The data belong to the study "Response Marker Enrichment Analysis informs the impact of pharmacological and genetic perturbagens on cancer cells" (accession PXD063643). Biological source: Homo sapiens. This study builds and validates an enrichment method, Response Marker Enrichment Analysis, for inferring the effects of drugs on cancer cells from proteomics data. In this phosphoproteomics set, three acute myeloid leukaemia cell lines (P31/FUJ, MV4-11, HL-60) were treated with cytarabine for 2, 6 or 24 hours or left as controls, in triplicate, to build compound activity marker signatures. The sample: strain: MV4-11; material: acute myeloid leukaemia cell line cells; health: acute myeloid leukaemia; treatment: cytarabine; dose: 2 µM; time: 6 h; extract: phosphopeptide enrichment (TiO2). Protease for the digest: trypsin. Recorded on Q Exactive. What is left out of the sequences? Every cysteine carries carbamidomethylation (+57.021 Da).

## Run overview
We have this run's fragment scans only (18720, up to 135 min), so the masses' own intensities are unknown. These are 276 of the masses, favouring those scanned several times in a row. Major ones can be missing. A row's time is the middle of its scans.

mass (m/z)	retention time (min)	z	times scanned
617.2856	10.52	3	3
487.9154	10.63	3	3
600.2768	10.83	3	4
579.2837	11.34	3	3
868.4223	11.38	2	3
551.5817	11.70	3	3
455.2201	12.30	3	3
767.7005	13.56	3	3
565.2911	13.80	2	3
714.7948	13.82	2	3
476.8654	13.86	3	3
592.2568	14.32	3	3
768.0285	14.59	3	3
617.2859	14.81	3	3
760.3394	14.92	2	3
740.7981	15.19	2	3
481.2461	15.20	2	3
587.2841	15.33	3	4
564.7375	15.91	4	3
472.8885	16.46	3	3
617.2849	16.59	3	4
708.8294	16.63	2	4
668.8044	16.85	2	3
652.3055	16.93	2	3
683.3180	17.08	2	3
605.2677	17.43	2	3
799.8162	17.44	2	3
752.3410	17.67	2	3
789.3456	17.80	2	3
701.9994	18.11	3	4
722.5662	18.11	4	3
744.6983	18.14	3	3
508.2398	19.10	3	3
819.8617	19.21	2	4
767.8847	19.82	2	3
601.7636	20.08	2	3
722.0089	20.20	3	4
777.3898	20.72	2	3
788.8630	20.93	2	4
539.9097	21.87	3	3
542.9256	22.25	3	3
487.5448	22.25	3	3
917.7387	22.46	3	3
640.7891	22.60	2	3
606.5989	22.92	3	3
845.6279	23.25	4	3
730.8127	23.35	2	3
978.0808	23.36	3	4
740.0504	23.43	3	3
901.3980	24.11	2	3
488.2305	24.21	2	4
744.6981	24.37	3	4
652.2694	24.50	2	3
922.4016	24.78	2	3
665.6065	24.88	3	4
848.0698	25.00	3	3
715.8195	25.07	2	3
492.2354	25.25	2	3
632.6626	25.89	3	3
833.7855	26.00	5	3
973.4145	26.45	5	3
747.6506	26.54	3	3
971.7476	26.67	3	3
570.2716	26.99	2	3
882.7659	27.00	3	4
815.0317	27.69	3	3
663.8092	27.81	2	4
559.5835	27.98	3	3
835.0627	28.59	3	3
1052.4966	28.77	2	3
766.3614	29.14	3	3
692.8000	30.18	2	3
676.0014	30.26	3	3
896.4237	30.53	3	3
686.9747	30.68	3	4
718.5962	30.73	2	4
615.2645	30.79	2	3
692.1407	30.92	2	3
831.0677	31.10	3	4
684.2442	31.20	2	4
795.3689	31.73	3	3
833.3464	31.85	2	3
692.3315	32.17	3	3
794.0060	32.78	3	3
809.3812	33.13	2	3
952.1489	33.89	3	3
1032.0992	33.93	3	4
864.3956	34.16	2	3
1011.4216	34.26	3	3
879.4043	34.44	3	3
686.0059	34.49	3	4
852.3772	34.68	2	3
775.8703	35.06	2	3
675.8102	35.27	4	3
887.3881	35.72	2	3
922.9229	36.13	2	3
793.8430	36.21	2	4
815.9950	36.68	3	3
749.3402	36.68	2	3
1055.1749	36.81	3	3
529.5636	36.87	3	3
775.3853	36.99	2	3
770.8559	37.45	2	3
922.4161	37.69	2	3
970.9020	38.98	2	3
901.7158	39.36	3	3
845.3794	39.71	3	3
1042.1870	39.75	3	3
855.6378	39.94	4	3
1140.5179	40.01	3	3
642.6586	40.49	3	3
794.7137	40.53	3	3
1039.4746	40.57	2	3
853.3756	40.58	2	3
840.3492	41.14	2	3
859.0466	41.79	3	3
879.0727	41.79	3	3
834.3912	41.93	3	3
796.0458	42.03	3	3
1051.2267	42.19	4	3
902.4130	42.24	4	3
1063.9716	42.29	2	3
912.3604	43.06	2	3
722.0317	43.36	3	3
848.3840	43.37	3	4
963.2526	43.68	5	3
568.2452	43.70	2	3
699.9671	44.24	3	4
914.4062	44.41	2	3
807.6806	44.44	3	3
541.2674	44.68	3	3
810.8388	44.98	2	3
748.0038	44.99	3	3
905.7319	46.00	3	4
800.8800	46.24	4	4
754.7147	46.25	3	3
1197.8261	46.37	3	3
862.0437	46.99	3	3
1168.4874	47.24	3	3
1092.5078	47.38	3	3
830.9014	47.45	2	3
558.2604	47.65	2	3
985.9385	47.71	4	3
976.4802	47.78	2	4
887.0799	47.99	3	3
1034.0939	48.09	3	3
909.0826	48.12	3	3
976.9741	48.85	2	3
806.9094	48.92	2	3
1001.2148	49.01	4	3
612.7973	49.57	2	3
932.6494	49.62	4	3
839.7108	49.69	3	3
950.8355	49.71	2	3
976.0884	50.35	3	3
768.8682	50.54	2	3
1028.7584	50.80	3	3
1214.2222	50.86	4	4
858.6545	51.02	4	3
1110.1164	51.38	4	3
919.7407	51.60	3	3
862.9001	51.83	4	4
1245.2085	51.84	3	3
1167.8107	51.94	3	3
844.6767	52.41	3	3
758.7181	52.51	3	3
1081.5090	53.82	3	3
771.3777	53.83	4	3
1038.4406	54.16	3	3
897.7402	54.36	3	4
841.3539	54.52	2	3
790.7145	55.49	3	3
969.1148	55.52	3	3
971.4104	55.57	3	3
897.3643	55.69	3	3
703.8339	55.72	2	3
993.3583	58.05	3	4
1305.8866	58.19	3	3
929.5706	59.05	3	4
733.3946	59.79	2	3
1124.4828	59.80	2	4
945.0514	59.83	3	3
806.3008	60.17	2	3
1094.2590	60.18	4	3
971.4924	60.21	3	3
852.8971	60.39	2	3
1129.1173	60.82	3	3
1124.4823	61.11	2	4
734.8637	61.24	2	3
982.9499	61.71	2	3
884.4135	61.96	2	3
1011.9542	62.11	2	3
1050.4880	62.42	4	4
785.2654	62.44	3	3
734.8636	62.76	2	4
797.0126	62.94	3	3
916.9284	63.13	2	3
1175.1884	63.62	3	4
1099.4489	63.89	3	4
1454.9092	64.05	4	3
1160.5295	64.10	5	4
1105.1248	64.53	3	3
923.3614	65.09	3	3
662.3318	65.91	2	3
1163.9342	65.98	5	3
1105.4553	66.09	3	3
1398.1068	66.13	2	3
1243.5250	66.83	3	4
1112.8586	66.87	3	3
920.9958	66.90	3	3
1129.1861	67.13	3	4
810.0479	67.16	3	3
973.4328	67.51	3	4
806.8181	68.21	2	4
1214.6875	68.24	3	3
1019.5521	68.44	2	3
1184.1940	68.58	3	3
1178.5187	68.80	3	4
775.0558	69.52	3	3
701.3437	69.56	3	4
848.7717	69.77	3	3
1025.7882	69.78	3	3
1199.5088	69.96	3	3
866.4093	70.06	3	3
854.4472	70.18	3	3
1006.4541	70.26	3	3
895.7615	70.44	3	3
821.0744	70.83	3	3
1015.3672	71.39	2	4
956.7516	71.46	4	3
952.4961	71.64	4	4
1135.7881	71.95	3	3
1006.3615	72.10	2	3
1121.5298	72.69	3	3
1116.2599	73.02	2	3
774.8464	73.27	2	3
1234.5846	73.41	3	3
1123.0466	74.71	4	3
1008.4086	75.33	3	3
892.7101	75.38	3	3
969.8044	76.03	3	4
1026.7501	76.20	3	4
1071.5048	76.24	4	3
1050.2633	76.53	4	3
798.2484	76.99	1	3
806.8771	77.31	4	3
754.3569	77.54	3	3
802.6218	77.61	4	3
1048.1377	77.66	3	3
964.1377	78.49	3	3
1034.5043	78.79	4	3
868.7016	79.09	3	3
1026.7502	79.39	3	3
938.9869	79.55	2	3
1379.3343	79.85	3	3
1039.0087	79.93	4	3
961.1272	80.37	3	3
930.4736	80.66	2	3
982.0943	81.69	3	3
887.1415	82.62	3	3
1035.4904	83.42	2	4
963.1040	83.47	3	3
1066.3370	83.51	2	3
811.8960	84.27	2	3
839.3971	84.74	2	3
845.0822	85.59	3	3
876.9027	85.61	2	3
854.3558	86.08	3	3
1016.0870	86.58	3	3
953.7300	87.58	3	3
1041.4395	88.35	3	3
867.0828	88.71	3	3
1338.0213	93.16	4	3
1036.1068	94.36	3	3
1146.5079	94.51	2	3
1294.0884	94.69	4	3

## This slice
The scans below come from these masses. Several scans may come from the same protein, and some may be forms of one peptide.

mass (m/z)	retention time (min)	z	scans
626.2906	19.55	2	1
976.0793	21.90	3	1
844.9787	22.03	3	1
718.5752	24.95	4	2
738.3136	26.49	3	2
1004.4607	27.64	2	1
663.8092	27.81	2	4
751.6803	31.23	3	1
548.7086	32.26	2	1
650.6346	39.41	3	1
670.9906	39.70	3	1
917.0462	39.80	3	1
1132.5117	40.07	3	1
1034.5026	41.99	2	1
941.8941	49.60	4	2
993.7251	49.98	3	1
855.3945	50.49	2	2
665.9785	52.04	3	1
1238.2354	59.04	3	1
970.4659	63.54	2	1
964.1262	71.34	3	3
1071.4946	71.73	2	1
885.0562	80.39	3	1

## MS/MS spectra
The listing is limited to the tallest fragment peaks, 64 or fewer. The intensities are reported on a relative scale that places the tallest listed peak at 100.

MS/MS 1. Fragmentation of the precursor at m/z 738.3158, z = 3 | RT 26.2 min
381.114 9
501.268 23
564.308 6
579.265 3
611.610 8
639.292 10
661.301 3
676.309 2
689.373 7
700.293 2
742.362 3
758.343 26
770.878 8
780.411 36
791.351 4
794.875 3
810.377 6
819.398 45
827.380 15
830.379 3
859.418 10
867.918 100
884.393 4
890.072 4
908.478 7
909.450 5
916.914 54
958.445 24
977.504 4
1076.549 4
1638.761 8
Peptide call: AQT[Phospho]PPGPSLSGSKS[Phospho]PCPQEK (likely, 70%) or AQT[Phospho]PPGPSLSGS[Phospho]KSPCPQEK (long shot, 5%) or AQT[Phospho]PPGPSLS[Phospho]GSKSPCPQEK (long shot, 5%)
Too few site-determining ions to place the modification firmly.
Fragment annotation (first sequence): y17-H3PO4++ = 867.918, y17++ = 916.914, y16-H3PO4++ = 819.398, y6 = 758.343, y18-H3PO4++ = 958.445, y4 = 501.268, y7-H3PO4 = 827.380, b3 = 381.114, y15-H3PO4++ = 770.878, y17+++ = 611.610, y14++ = 791.351, y14-H3PO4++ = 742.362, y5 = 661.301

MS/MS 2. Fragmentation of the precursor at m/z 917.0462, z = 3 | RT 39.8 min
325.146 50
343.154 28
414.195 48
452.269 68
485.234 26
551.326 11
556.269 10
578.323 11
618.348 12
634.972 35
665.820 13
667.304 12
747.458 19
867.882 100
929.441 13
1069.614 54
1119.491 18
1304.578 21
Peptide call: not identified

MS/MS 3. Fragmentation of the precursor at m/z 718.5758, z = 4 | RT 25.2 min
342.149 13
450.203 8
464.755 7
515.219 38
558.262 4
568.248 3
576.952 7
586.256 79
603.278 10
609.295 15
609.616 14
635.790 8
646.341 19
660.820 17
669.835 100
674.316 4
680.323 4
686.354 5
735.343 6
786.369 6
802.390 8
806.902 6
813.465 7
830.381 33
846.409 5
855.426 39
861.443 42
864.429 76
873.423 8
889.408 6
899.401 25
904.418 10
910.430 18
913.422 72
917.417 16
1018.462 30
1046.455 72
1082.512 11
Peptide call: RGEGDAPFSEPGTTSTQRPSS[Phospho]PETATK (toss-up, 55%) or RGEGDAPFSEPGTTSTQRPS[Phospho]SPETATK (long shot, 10%) or RGEGDAPFSEPGTTS[Phospho]TQRPSSPETATK (long shot, 10%) or RGEGDAPFSEPGTTST[Phospho]QRPSSPETATK (long shot, 5%)
Too few site-determining ions to place the modification firmly.
Fragment annotation (first sequence): b6 = 586.256, y17-H3PO4++ = 864.429, b10 = 1046.455, y17++ = 913.422, b5 = 515.219, b8 = 830.381, a10 = 1018.462, b9-H2O = 899.401, y6 = 646.341, b9 = 917.417, y17-H2O++ = 904.418, y8-H3PO4 = 802.390, b9-H2O++ = 450.203, y22+++ = 786.369, y13++ = 735.343, y13-H3PO4++ = 686.354, a6 = 558.262, b6-H2O = 568.248

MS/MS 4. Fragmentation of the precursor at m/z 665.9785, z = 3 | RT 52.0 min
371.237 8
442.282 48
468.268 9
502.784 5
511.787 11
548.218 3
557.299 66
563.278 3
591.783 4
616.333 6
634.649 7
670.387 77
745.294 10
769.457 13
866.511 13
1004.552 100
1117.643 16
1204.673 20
Peptide call: AGMSSNQSISS[Phospho]PVLDAVPR (very likely, 85%) or AGMSSNQSIS[Phospho]SPVLDAVPR (long shot, 10%)
Too few site-determining ions to place the modification firmly.
Fragment annotation (first sequence): y6 = 670.387, y5 = 557.299, y4 = 442.282, y7 = 769.457, y8 = 866.511, y10-H3PO4++ = 511.787, b8-H2O = 745.294, y9-H3PO4++ = 468.268, y3 = 371.237, b6 = 548.218

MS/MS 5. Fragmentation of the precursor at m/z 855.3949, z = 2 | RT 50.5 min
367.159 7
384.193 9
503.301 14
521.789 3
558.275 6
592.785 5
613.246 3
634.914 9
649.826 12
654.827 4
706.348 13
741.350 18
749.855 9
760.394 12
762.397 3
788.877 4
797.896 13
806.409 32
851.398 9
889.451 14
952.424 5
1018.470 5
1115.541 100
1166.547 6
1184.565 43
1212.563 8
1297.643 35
Peptide call: ISNLS[Phospho]PEEEQGLWK (near certain, 99%)
Fragment annotation: y9 = 1115.541, y10-H3PO4 = 1184.565, y11-H3PO4 = 1297.643, precursor-H3PO4++ = 806.409, y7 = 889.451, y4 = 503.301, y12-H3PO4++ = 706.348, y6 = 760.394, y13-H3PO4++ = 749.855, y9++ = 558.275, b11-H3PO4 = 1166.547, y10-H3PO4++ = 592.785, y8 = 1018.470, int. PEEEQ = 613.246

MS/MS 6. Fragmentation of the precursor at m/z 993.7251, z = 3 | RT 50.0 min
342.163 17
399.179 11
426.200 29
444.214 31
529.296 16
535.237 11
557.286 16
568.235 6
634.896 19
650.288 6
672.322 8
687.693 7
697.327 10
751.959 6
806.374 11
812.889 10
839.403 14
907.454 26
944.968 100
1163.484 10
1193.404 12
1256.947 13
Peptide call: not identified

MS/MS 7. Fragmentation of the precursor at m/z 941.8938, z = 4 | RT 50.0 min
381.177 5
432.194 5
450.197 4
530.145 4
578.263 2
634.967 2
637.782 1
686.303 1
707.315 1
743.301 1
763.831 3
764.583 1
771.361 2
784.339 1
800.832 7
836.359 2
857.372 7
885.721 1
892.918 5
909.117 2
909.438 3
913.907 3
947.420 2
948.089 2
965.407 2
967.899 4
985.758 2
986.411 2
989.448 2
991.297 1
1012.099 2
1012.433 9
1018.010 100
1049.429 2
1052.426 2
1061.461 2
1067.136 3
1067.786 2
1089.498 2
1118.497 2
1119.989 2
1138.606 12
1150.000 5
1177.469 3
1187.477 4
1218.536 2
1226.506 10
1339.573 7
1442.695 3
Peptide call: [Gln->pyro-Glu]-QS[Phospho]VTSFPDADAFHHQVHDDDLLSSSEEECKDR (toss-up, 40%) or [Gln->pyro-Glu]-QSVT[Phospho]SFPDADAFHHQVHDDDLLSSSEEECKDR (long shot, 30%) or [Gln->pyro-Glu]-QSVTS[Phospho]FPDADAFHHQVHDDDLLSSSEEECKDR (long shot, 15%)
Too few site-determining ions to place the modification firmly.
Fragment annotation (first sequence): y10 = 1226.506, y11 = 1339.573, b4-H3PO4 = 381.177, y19++ = 1150.000, y16++ = 967.899, y27+++ = 1067.136, y24+++ = 947.420, y8 = 1052.426, y20++ = 1218.536, y25+++ = 985.758, y7 = 965.407, y4 = 578.263, y6 = 836.359, y5 = 707.315, y13++ = 784.339

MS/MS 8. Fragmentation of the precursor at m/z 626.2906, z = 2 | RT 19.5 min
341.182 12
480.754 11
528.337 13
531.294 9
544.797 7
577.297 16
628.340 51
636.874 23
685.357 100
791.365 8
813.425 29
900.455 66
Peptide call: AS[Phospho]ISQGPPTASR (very likely, 90%)
Fragment annotation: y7 = 685.357, y9 = 900.455, y6 = 628.340, y8 = 813.425, precursor-H3PO4++ = 577.297, b4-H3PO4 = 341.182, y5 = 531.294

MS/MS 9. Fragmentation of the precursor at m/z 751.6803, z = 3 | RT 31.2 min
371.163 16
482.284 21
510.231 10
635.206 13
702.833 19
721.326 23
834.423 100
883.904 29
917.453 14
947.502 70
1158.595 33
Peptide call: ATSEVPGSQAS[Phospho]PNPVPGDGLHR (toss-up, 50%) or ATSEVPGS[Phospho]QASPNPVPGDGLHR (long shot, 10%)
Too few site-determining ions to place the modification firmly.
Fragment annotation (first sequence): y17-H3PO4++ = 834.423, y9 = 947.502, y11 = 1158.595, y4 = 482.284, b4-H2O = 371.163

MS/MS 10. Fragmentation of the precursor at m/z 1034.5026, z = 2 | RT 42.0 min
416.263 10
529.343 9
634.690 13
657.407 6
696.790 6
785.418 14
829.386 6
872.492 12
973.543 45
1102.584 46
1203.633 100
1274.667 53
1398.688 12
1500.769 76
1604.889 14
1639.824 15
Peptide call: VLTSS[Phospho]PEATETSQQLQLR (likely, 70%) or VLTS[Phospho]SPEATETSQQLQLR (long shot, 20%) or VLT[Phospho]SSPEATETSQQLQLR (long shot, 10%)
Too few site-determining ions to place the modification firmly.
Fragment annotation (first sequence): y10 = 1203.633, y13 = 1500.769, y11 = 1274.667, y9 = 1102.584, y8 = 973.543, y7 = 872.492, y3 = 416.263, y4 = 529.343, y5 = 657.407

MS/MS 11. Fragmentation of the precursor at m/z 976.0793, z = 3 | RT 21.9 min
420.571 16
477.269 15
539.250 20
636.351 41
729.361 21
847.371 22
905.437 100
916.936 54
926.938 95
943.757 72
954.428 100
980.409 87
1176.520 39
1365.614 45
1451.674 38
Peptide call: HQEVQDQDPVFQGSDSSGY[Phospho]QSDHKK (long shot, 15%) or HQEVQDQDPVFQGS[Phospho]DSSGYQSDHKK (long shot, 15%) or HQEVQDQDPVFQGSDS[Phospho]SGYQSDHKK (long shot, 10%) or HQEVQDQDPVFQGSDSSGYQS[Phospho]DHKK (long shot, 10%)
Too few site-determining ions to place the modification firmly.
Fragment annotation (first sequence): b8 = 980.409, b10 = 1176.520, b12 = 1451.674, b7-H2O = 847.371

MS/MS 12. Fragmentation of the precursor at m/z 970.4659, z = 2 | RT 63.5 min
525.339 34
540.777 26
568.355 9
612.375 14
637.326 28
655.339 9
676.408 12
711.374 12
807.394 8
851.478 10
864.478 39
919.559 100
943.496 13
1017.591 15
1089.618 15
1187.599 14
Peptide call: ALS[Phospho]SGGSITS[Phospho]PPLSPALPK (long shot, 25%) or ALSS[Phospho]GGSITS[Phospho]PPLSPALPK (long shot, 20%) or ALSSGGS[Phospho]ITS[Phospho]PPLSPALPK (long shot, 10%)
Too few site-determining ions to place the modification firmly.
Fragment annotation (first sequence): y9 = 919.559, y5 = 525.339, y11-H3PO4 = 1089.618, y6 = 612.375, y11 = 1187.599, b8-H3PO4 = 655.339

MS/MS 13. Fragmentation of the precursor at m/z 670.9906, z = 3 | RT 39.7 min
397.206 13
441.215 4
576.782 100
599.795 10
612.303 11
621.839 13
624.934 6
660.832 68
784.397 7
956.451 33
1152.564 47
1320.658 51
Peptide call: S[Phospho]VIDPVPAPVGDSHVDGAAK (very likely, 90%)
Fragment annotation: y12++ = 576.782, y14++ = 660.832, y14 = 1320.658, y12 = 1152.564, b9 = 956.451, b4-H3PO4 = 397.206, y13++ = 612.303, y8 = 784.397, y9-H2O++ = 441.215

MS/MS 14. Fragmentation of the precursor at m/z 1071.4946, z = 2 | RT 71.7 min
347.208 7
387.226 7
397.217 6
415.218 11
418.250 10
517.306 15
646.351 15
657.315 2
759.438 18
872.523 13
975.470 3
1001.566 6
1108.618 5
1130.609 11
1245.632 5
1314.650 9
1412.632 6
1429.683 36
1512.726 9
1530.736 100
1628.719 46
Peptide call: SVDLVTDS[Phospho]DEEILEVATAR (near certain, 99%)
Fragment annotation: y14-H3PO4 = 1530.736, y14 = 1628.719, y13-H3PO4 = 1429.683, y7 = 759.438, y5 = 517.306, y6 = 646.351, y8 = 872.523, y10 = 1130.609, b4 = 415.218, y12-H3PO4 = 1314.650, y3 = 347.208, a4 = 387.226, y12 = 1412.632, y9 = 1001.566, y11 = 1245.632

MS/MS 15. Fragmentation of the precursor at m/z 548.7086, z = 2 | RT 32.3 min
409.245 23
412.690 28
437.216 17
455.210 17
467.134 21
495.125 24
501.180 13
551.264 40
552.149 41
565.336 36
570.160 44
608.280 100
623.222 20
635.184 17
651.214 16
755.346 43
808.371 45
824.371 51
Peptide call: SSS[Phospho]FGNFDR (very likely, 95%)
Fragment annotation: y5 = 608.280, y7-H3PO4 = 824.371, y6 = 755.346, y4 = 551.264, y7-H3PO4++ = 412.690, y3 = 437.216

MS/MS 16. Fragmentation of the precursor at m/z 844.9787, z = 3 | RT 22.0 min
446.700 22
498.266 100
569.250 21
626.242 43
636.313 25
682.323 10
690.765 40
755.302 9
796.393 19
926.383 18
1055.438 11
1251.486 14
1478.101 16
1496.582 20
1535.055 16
Peptide call: HFFHHADEDDEEEDDS[Phospho]PPER (very likely, 90%)
Fragment annotation: y4 = 498.266, b10++ = 626.242, b11++ = 690.765, b7++ = 446.700, y8-H3PO4 = 926.383, b10 = 1251.486, y9-H3PO4 = 1055.438, y6-H3PO4 = 682.323, b12++ = 755.302

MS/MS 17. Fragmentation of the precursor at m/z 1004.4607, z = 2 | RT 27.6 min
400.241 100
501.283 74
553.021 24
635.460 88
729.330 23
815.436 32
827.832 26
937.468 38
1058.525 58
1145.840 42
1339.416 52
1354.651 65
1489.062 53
Peptide call: QGSITS[Phospho]PQANEQSVTPQR (toss-up, 45%) or QGSIT[Phospho]SPQANEQSVTPQR (long shot, 10%)
Too few site-determining ions to place the modification firmly.
Fragment annotation (first sequence): y4 = 501.283, y12 = 1354.651, y9 = 1058.525, y7 = 815.436

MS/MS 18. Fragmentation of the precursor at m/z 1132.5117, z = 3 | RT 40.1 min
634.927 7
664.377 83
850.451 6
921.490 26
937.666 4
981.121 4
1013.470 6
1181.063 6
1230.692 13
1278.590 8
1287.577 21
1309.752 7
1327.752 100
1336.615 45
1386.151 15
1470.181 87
Peptide call: GTEAPAVVT[Phospho]EEEDDDEETAPPVIAPRPDHTK (toss-up, 50%) or GTEAPAVVTEEEDDDEET[Phospho]APPVIAPRPDHTK (toss-up, 40%)
Too few site-determining ions to place the modification firmly.
Fragment annotation (first sequence): y12 = 1327.752, y27-H3PO4++ = 1470.181, y12++ = 664.377, y24-H3PO4++ = 1336.615, y8 = 921.490, y25-H3PO4++ = 1386.151, y11 = 1230.692, y12-H2O = 1309.752, y7 = 850.451

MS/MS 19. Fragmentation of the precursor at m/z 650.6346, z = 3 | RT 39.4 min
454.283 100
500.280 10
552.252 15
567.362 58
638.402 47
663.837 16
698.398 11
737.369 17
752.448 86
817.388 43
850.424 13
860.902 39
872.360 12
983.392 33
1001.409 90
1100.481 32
Peptide call: SGQGFHGNSEVNAILS[Phospho]PR (very likely, 90%)
Fragment annotation: y4-H3PO4 = 454.283, b10 = 1001.409, y7-H3PO4 = 752.448, y5-H3PO4 = 567.362, y6-H3PO4 = 638.402, b10-H2O = 983.392, b11 = 1100.481, y4 = 552.252, y7 = 850.424, b9 = 872.360

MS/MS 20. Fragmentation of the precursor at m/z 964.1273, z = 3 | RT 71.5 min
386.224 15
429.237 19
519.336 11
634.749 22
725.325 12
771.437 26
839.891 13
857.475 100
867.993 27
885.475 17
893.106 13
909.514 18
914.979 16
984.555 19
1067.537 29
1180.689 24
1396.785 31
Peptide call: SS[Phospho]GTASSVAFT[Phospho]PLQGLEIVNPQAAEKK (long shot, 20%) or SSGTAS[Phospho]SVAFT[Phospho]PLQGLEIVNPQAAEKK (long shot, 20%) or S[Phospho]SGTASSVAFT[Phospho]PLQGLEIVNPQAAEKK (long shot, 15%) or SSGTASS[Phospho]VAFT[Phospho]PLQGLEIVNPQAAEKK (long shot, 15%)
Too few site-determining ions to place the modification firmly.
Fragment annotation (first sequence): y13 = 1396.785, y19++ = 1067.537, y16++ = 867.993, y7 = 771.437, y9 = 984.555, y17-H3PO4++ = 909.514, y8 = 885.475, y7++ = 386.224

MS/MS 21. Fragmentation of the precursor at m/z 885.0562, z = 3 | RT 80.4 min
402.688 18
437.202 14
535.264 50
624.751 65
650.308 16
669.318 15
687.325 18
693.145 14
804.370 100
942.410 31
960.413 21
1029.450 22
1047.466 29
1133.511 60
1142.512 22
Peptide call: SESGGLGVSMVEYVLSSS[Phospho]PGDSCLR (likely, 70%) or SESGGLGVSMVEYVLSS[Phospho]SPGDSCLR (long shot, 10%) or SESGGLGVSMVEYVLS[Phospho]SSPGDSCLR (long shot, 5%)
Too few site-determining ions to place the modification firmly.
Fragment annotation (first sequence): y7 = 804.370, b12 = 1133.511, y4 = 535.264, y10-H3PO4 = 1047.466, y9-H3PO4 = 960.413, b8 = 687.325, y7++ = 402.688, b8-H2O = 669.318, y8-H3PO4++ = 437.202

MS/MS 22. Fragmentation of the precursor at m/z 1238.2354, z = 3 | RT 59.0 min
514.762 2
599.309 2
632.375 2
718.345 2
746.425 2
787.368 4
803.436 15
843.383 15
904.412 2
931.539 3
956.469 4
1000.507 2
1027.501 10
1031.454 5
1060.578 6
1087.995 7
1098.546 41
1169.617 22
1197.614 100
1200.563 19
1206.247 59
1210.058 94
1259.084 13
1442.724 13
Peptide call: IRAEEEDLAAVPFLAS[Phospho]DNEEEEDEKGNSGSLIR (very likely, 90%)
Fragment annotation: b11 = 1197.614, b10 = 1098.546, a11 = 1169.617, b7 = 843.383, y8 = 803.436, y23-H3PO4++ = 1259.084, b9 = 1027.501, y10 = 1060.578, b8 = 956.469, y9 = 931.539, y6 = 632.375, y7 = 746.425, b5 = 599.309

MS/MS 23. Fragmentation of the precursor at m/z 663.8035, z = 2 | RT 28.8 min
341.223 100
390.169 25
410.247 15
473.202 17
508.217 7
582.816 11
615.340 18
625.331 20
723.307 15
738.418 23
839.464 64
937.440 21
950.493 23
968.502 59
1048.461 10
Peptide call: M[Oxidation]LETLSQS[Phospho]PPK (near certain, 98%)
Fragment annotation: y8-H3PO4 = 839.464, y9-H3PO4 = 968.502, b3 = 390.169, y7-H3PO4 = 738.418, y8 = 937.440, y6-H3PO4 = 625.331, b4-H2O = 473.202, y6 = 723.307, y4 = 508.217

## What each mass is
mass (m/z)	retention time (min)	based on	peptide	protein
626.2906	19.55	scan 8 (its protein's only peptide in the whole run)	AS[Phospho]ISQGPPTASR	DOCK6 (rests on one peptide)
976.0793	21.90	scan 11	HQEVQDQDPVFQGSDSSGY[Phospho]QSDHKK (only a guess)	POLR1F, if the peptide is right
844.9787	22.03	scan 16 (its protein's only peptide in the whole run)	HFFHHADEDDEEEDDS[Phospho]PPER	PPIP5K2 (rests on one peptide)
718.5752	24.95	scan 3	RGEGDAPFSEPGTTSTQRPSS[Phospho]PETATK (site uncertain)	SRRM2
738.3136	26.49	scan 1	AQT[Phospho]PPGPSLSGSKS[Phospho]PCPQEK (site uncertain)	SRRM2
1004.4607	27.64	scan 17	QGSITS[Phospho]PQANEQSVTPQR (only a guess)	SRRM2, if the peptide is right
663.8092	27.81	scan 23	M[Oxidation]LETLSQS[Phospho]PPK	PCBP2
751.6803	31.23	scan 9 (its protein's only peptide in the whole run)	ATSEVPGSQAS[Phospho]PNPVPGDGLHR (uncertain)	TOE1, if the peptide is right (rests on one peptide)
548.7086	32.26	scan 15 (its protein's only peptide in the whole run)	SSS[Phospho]FGNFDR	SAMSN1 (rests on one peptide)
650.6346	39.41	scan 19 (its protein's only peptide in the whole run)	SGQGFHGNSEVNAILS[Phospho]PR	PUM2 (rests on one peptide)
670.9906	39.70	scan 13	S[Phospho]VIDPVPAPVGDSHVDGAAK	PAK2
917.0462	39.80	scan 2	no label	-
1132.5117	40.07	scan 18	GTEAPAVVT[Phospho]EEEDDDEETAPPVIAPRPDHTK (site uncertain)	PAK2
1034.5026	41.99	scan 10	VLTSS[Phospho]PEATETSQQLQLR (site uncertain)	NFATC2IP
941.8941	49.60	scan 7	[Gln->pyro-Glu]-QS[Phospho]VTSFPDADAFHHQVHDDDLLSSSEEECKDR (site uncertain)	EMD
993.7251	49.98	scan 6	no label	-
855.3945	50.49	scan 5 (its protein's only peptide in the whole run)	ISNLS[Phospho]PEEEQGLWK	FAM76B (rests on one peptide)
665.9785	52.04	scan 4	AGMSSNQSISS[Phospho]PVLDAVPR (site uncertain)	SRRM2
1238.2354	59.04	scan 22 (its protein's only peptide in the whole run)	IRAEEEDLAAVPFLAS[Phospho]DNEEEEDEKGNSGSLIR	HERC2 (rests on one peptide)
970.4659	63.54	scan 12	ALS[Phospho]SGGSITS[Phospho]PPLSPALPK (only a guess)	GIGYF2, if the peptide is right
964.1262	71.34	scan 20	SS[Phospho]GTASSVAFT[Phospho]PLQGLEIVNPQAAEKK (only a guess)	PRPF31, if the peptide is right
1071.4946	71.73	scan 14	SVDLVTDS[Phospho]DEEILEVATAR	NFATC2IP
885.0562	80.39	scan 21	SESGGLGVSMVEYVLSSS[Phospho]PGDSCLR (site uncertain)	PUM1

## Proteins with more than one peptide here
- Scans 1, 3 and 4: 3 peptides of Serine/arginine repetitive matrix protein 2 (SRRM2, Q9UQ35). These scans cover residues 303-329, 1001-1020 and 1394-1412 of its 2752 residues. Scan 17 may belong here too.
- Scans 10 and 14: 2 peptides of NFATC2-interacting protein (NFATC2IP, Q8NCF5). These scans cover residues 47-65 and 334-351 of its 419 residues.
- Scans 13 and 18: 2 peptides of Serine/threonine-protein kinase PAK 2 (PAK2, Q13177). These scans cover residues 161-191 and 197-216 of its 524 residues.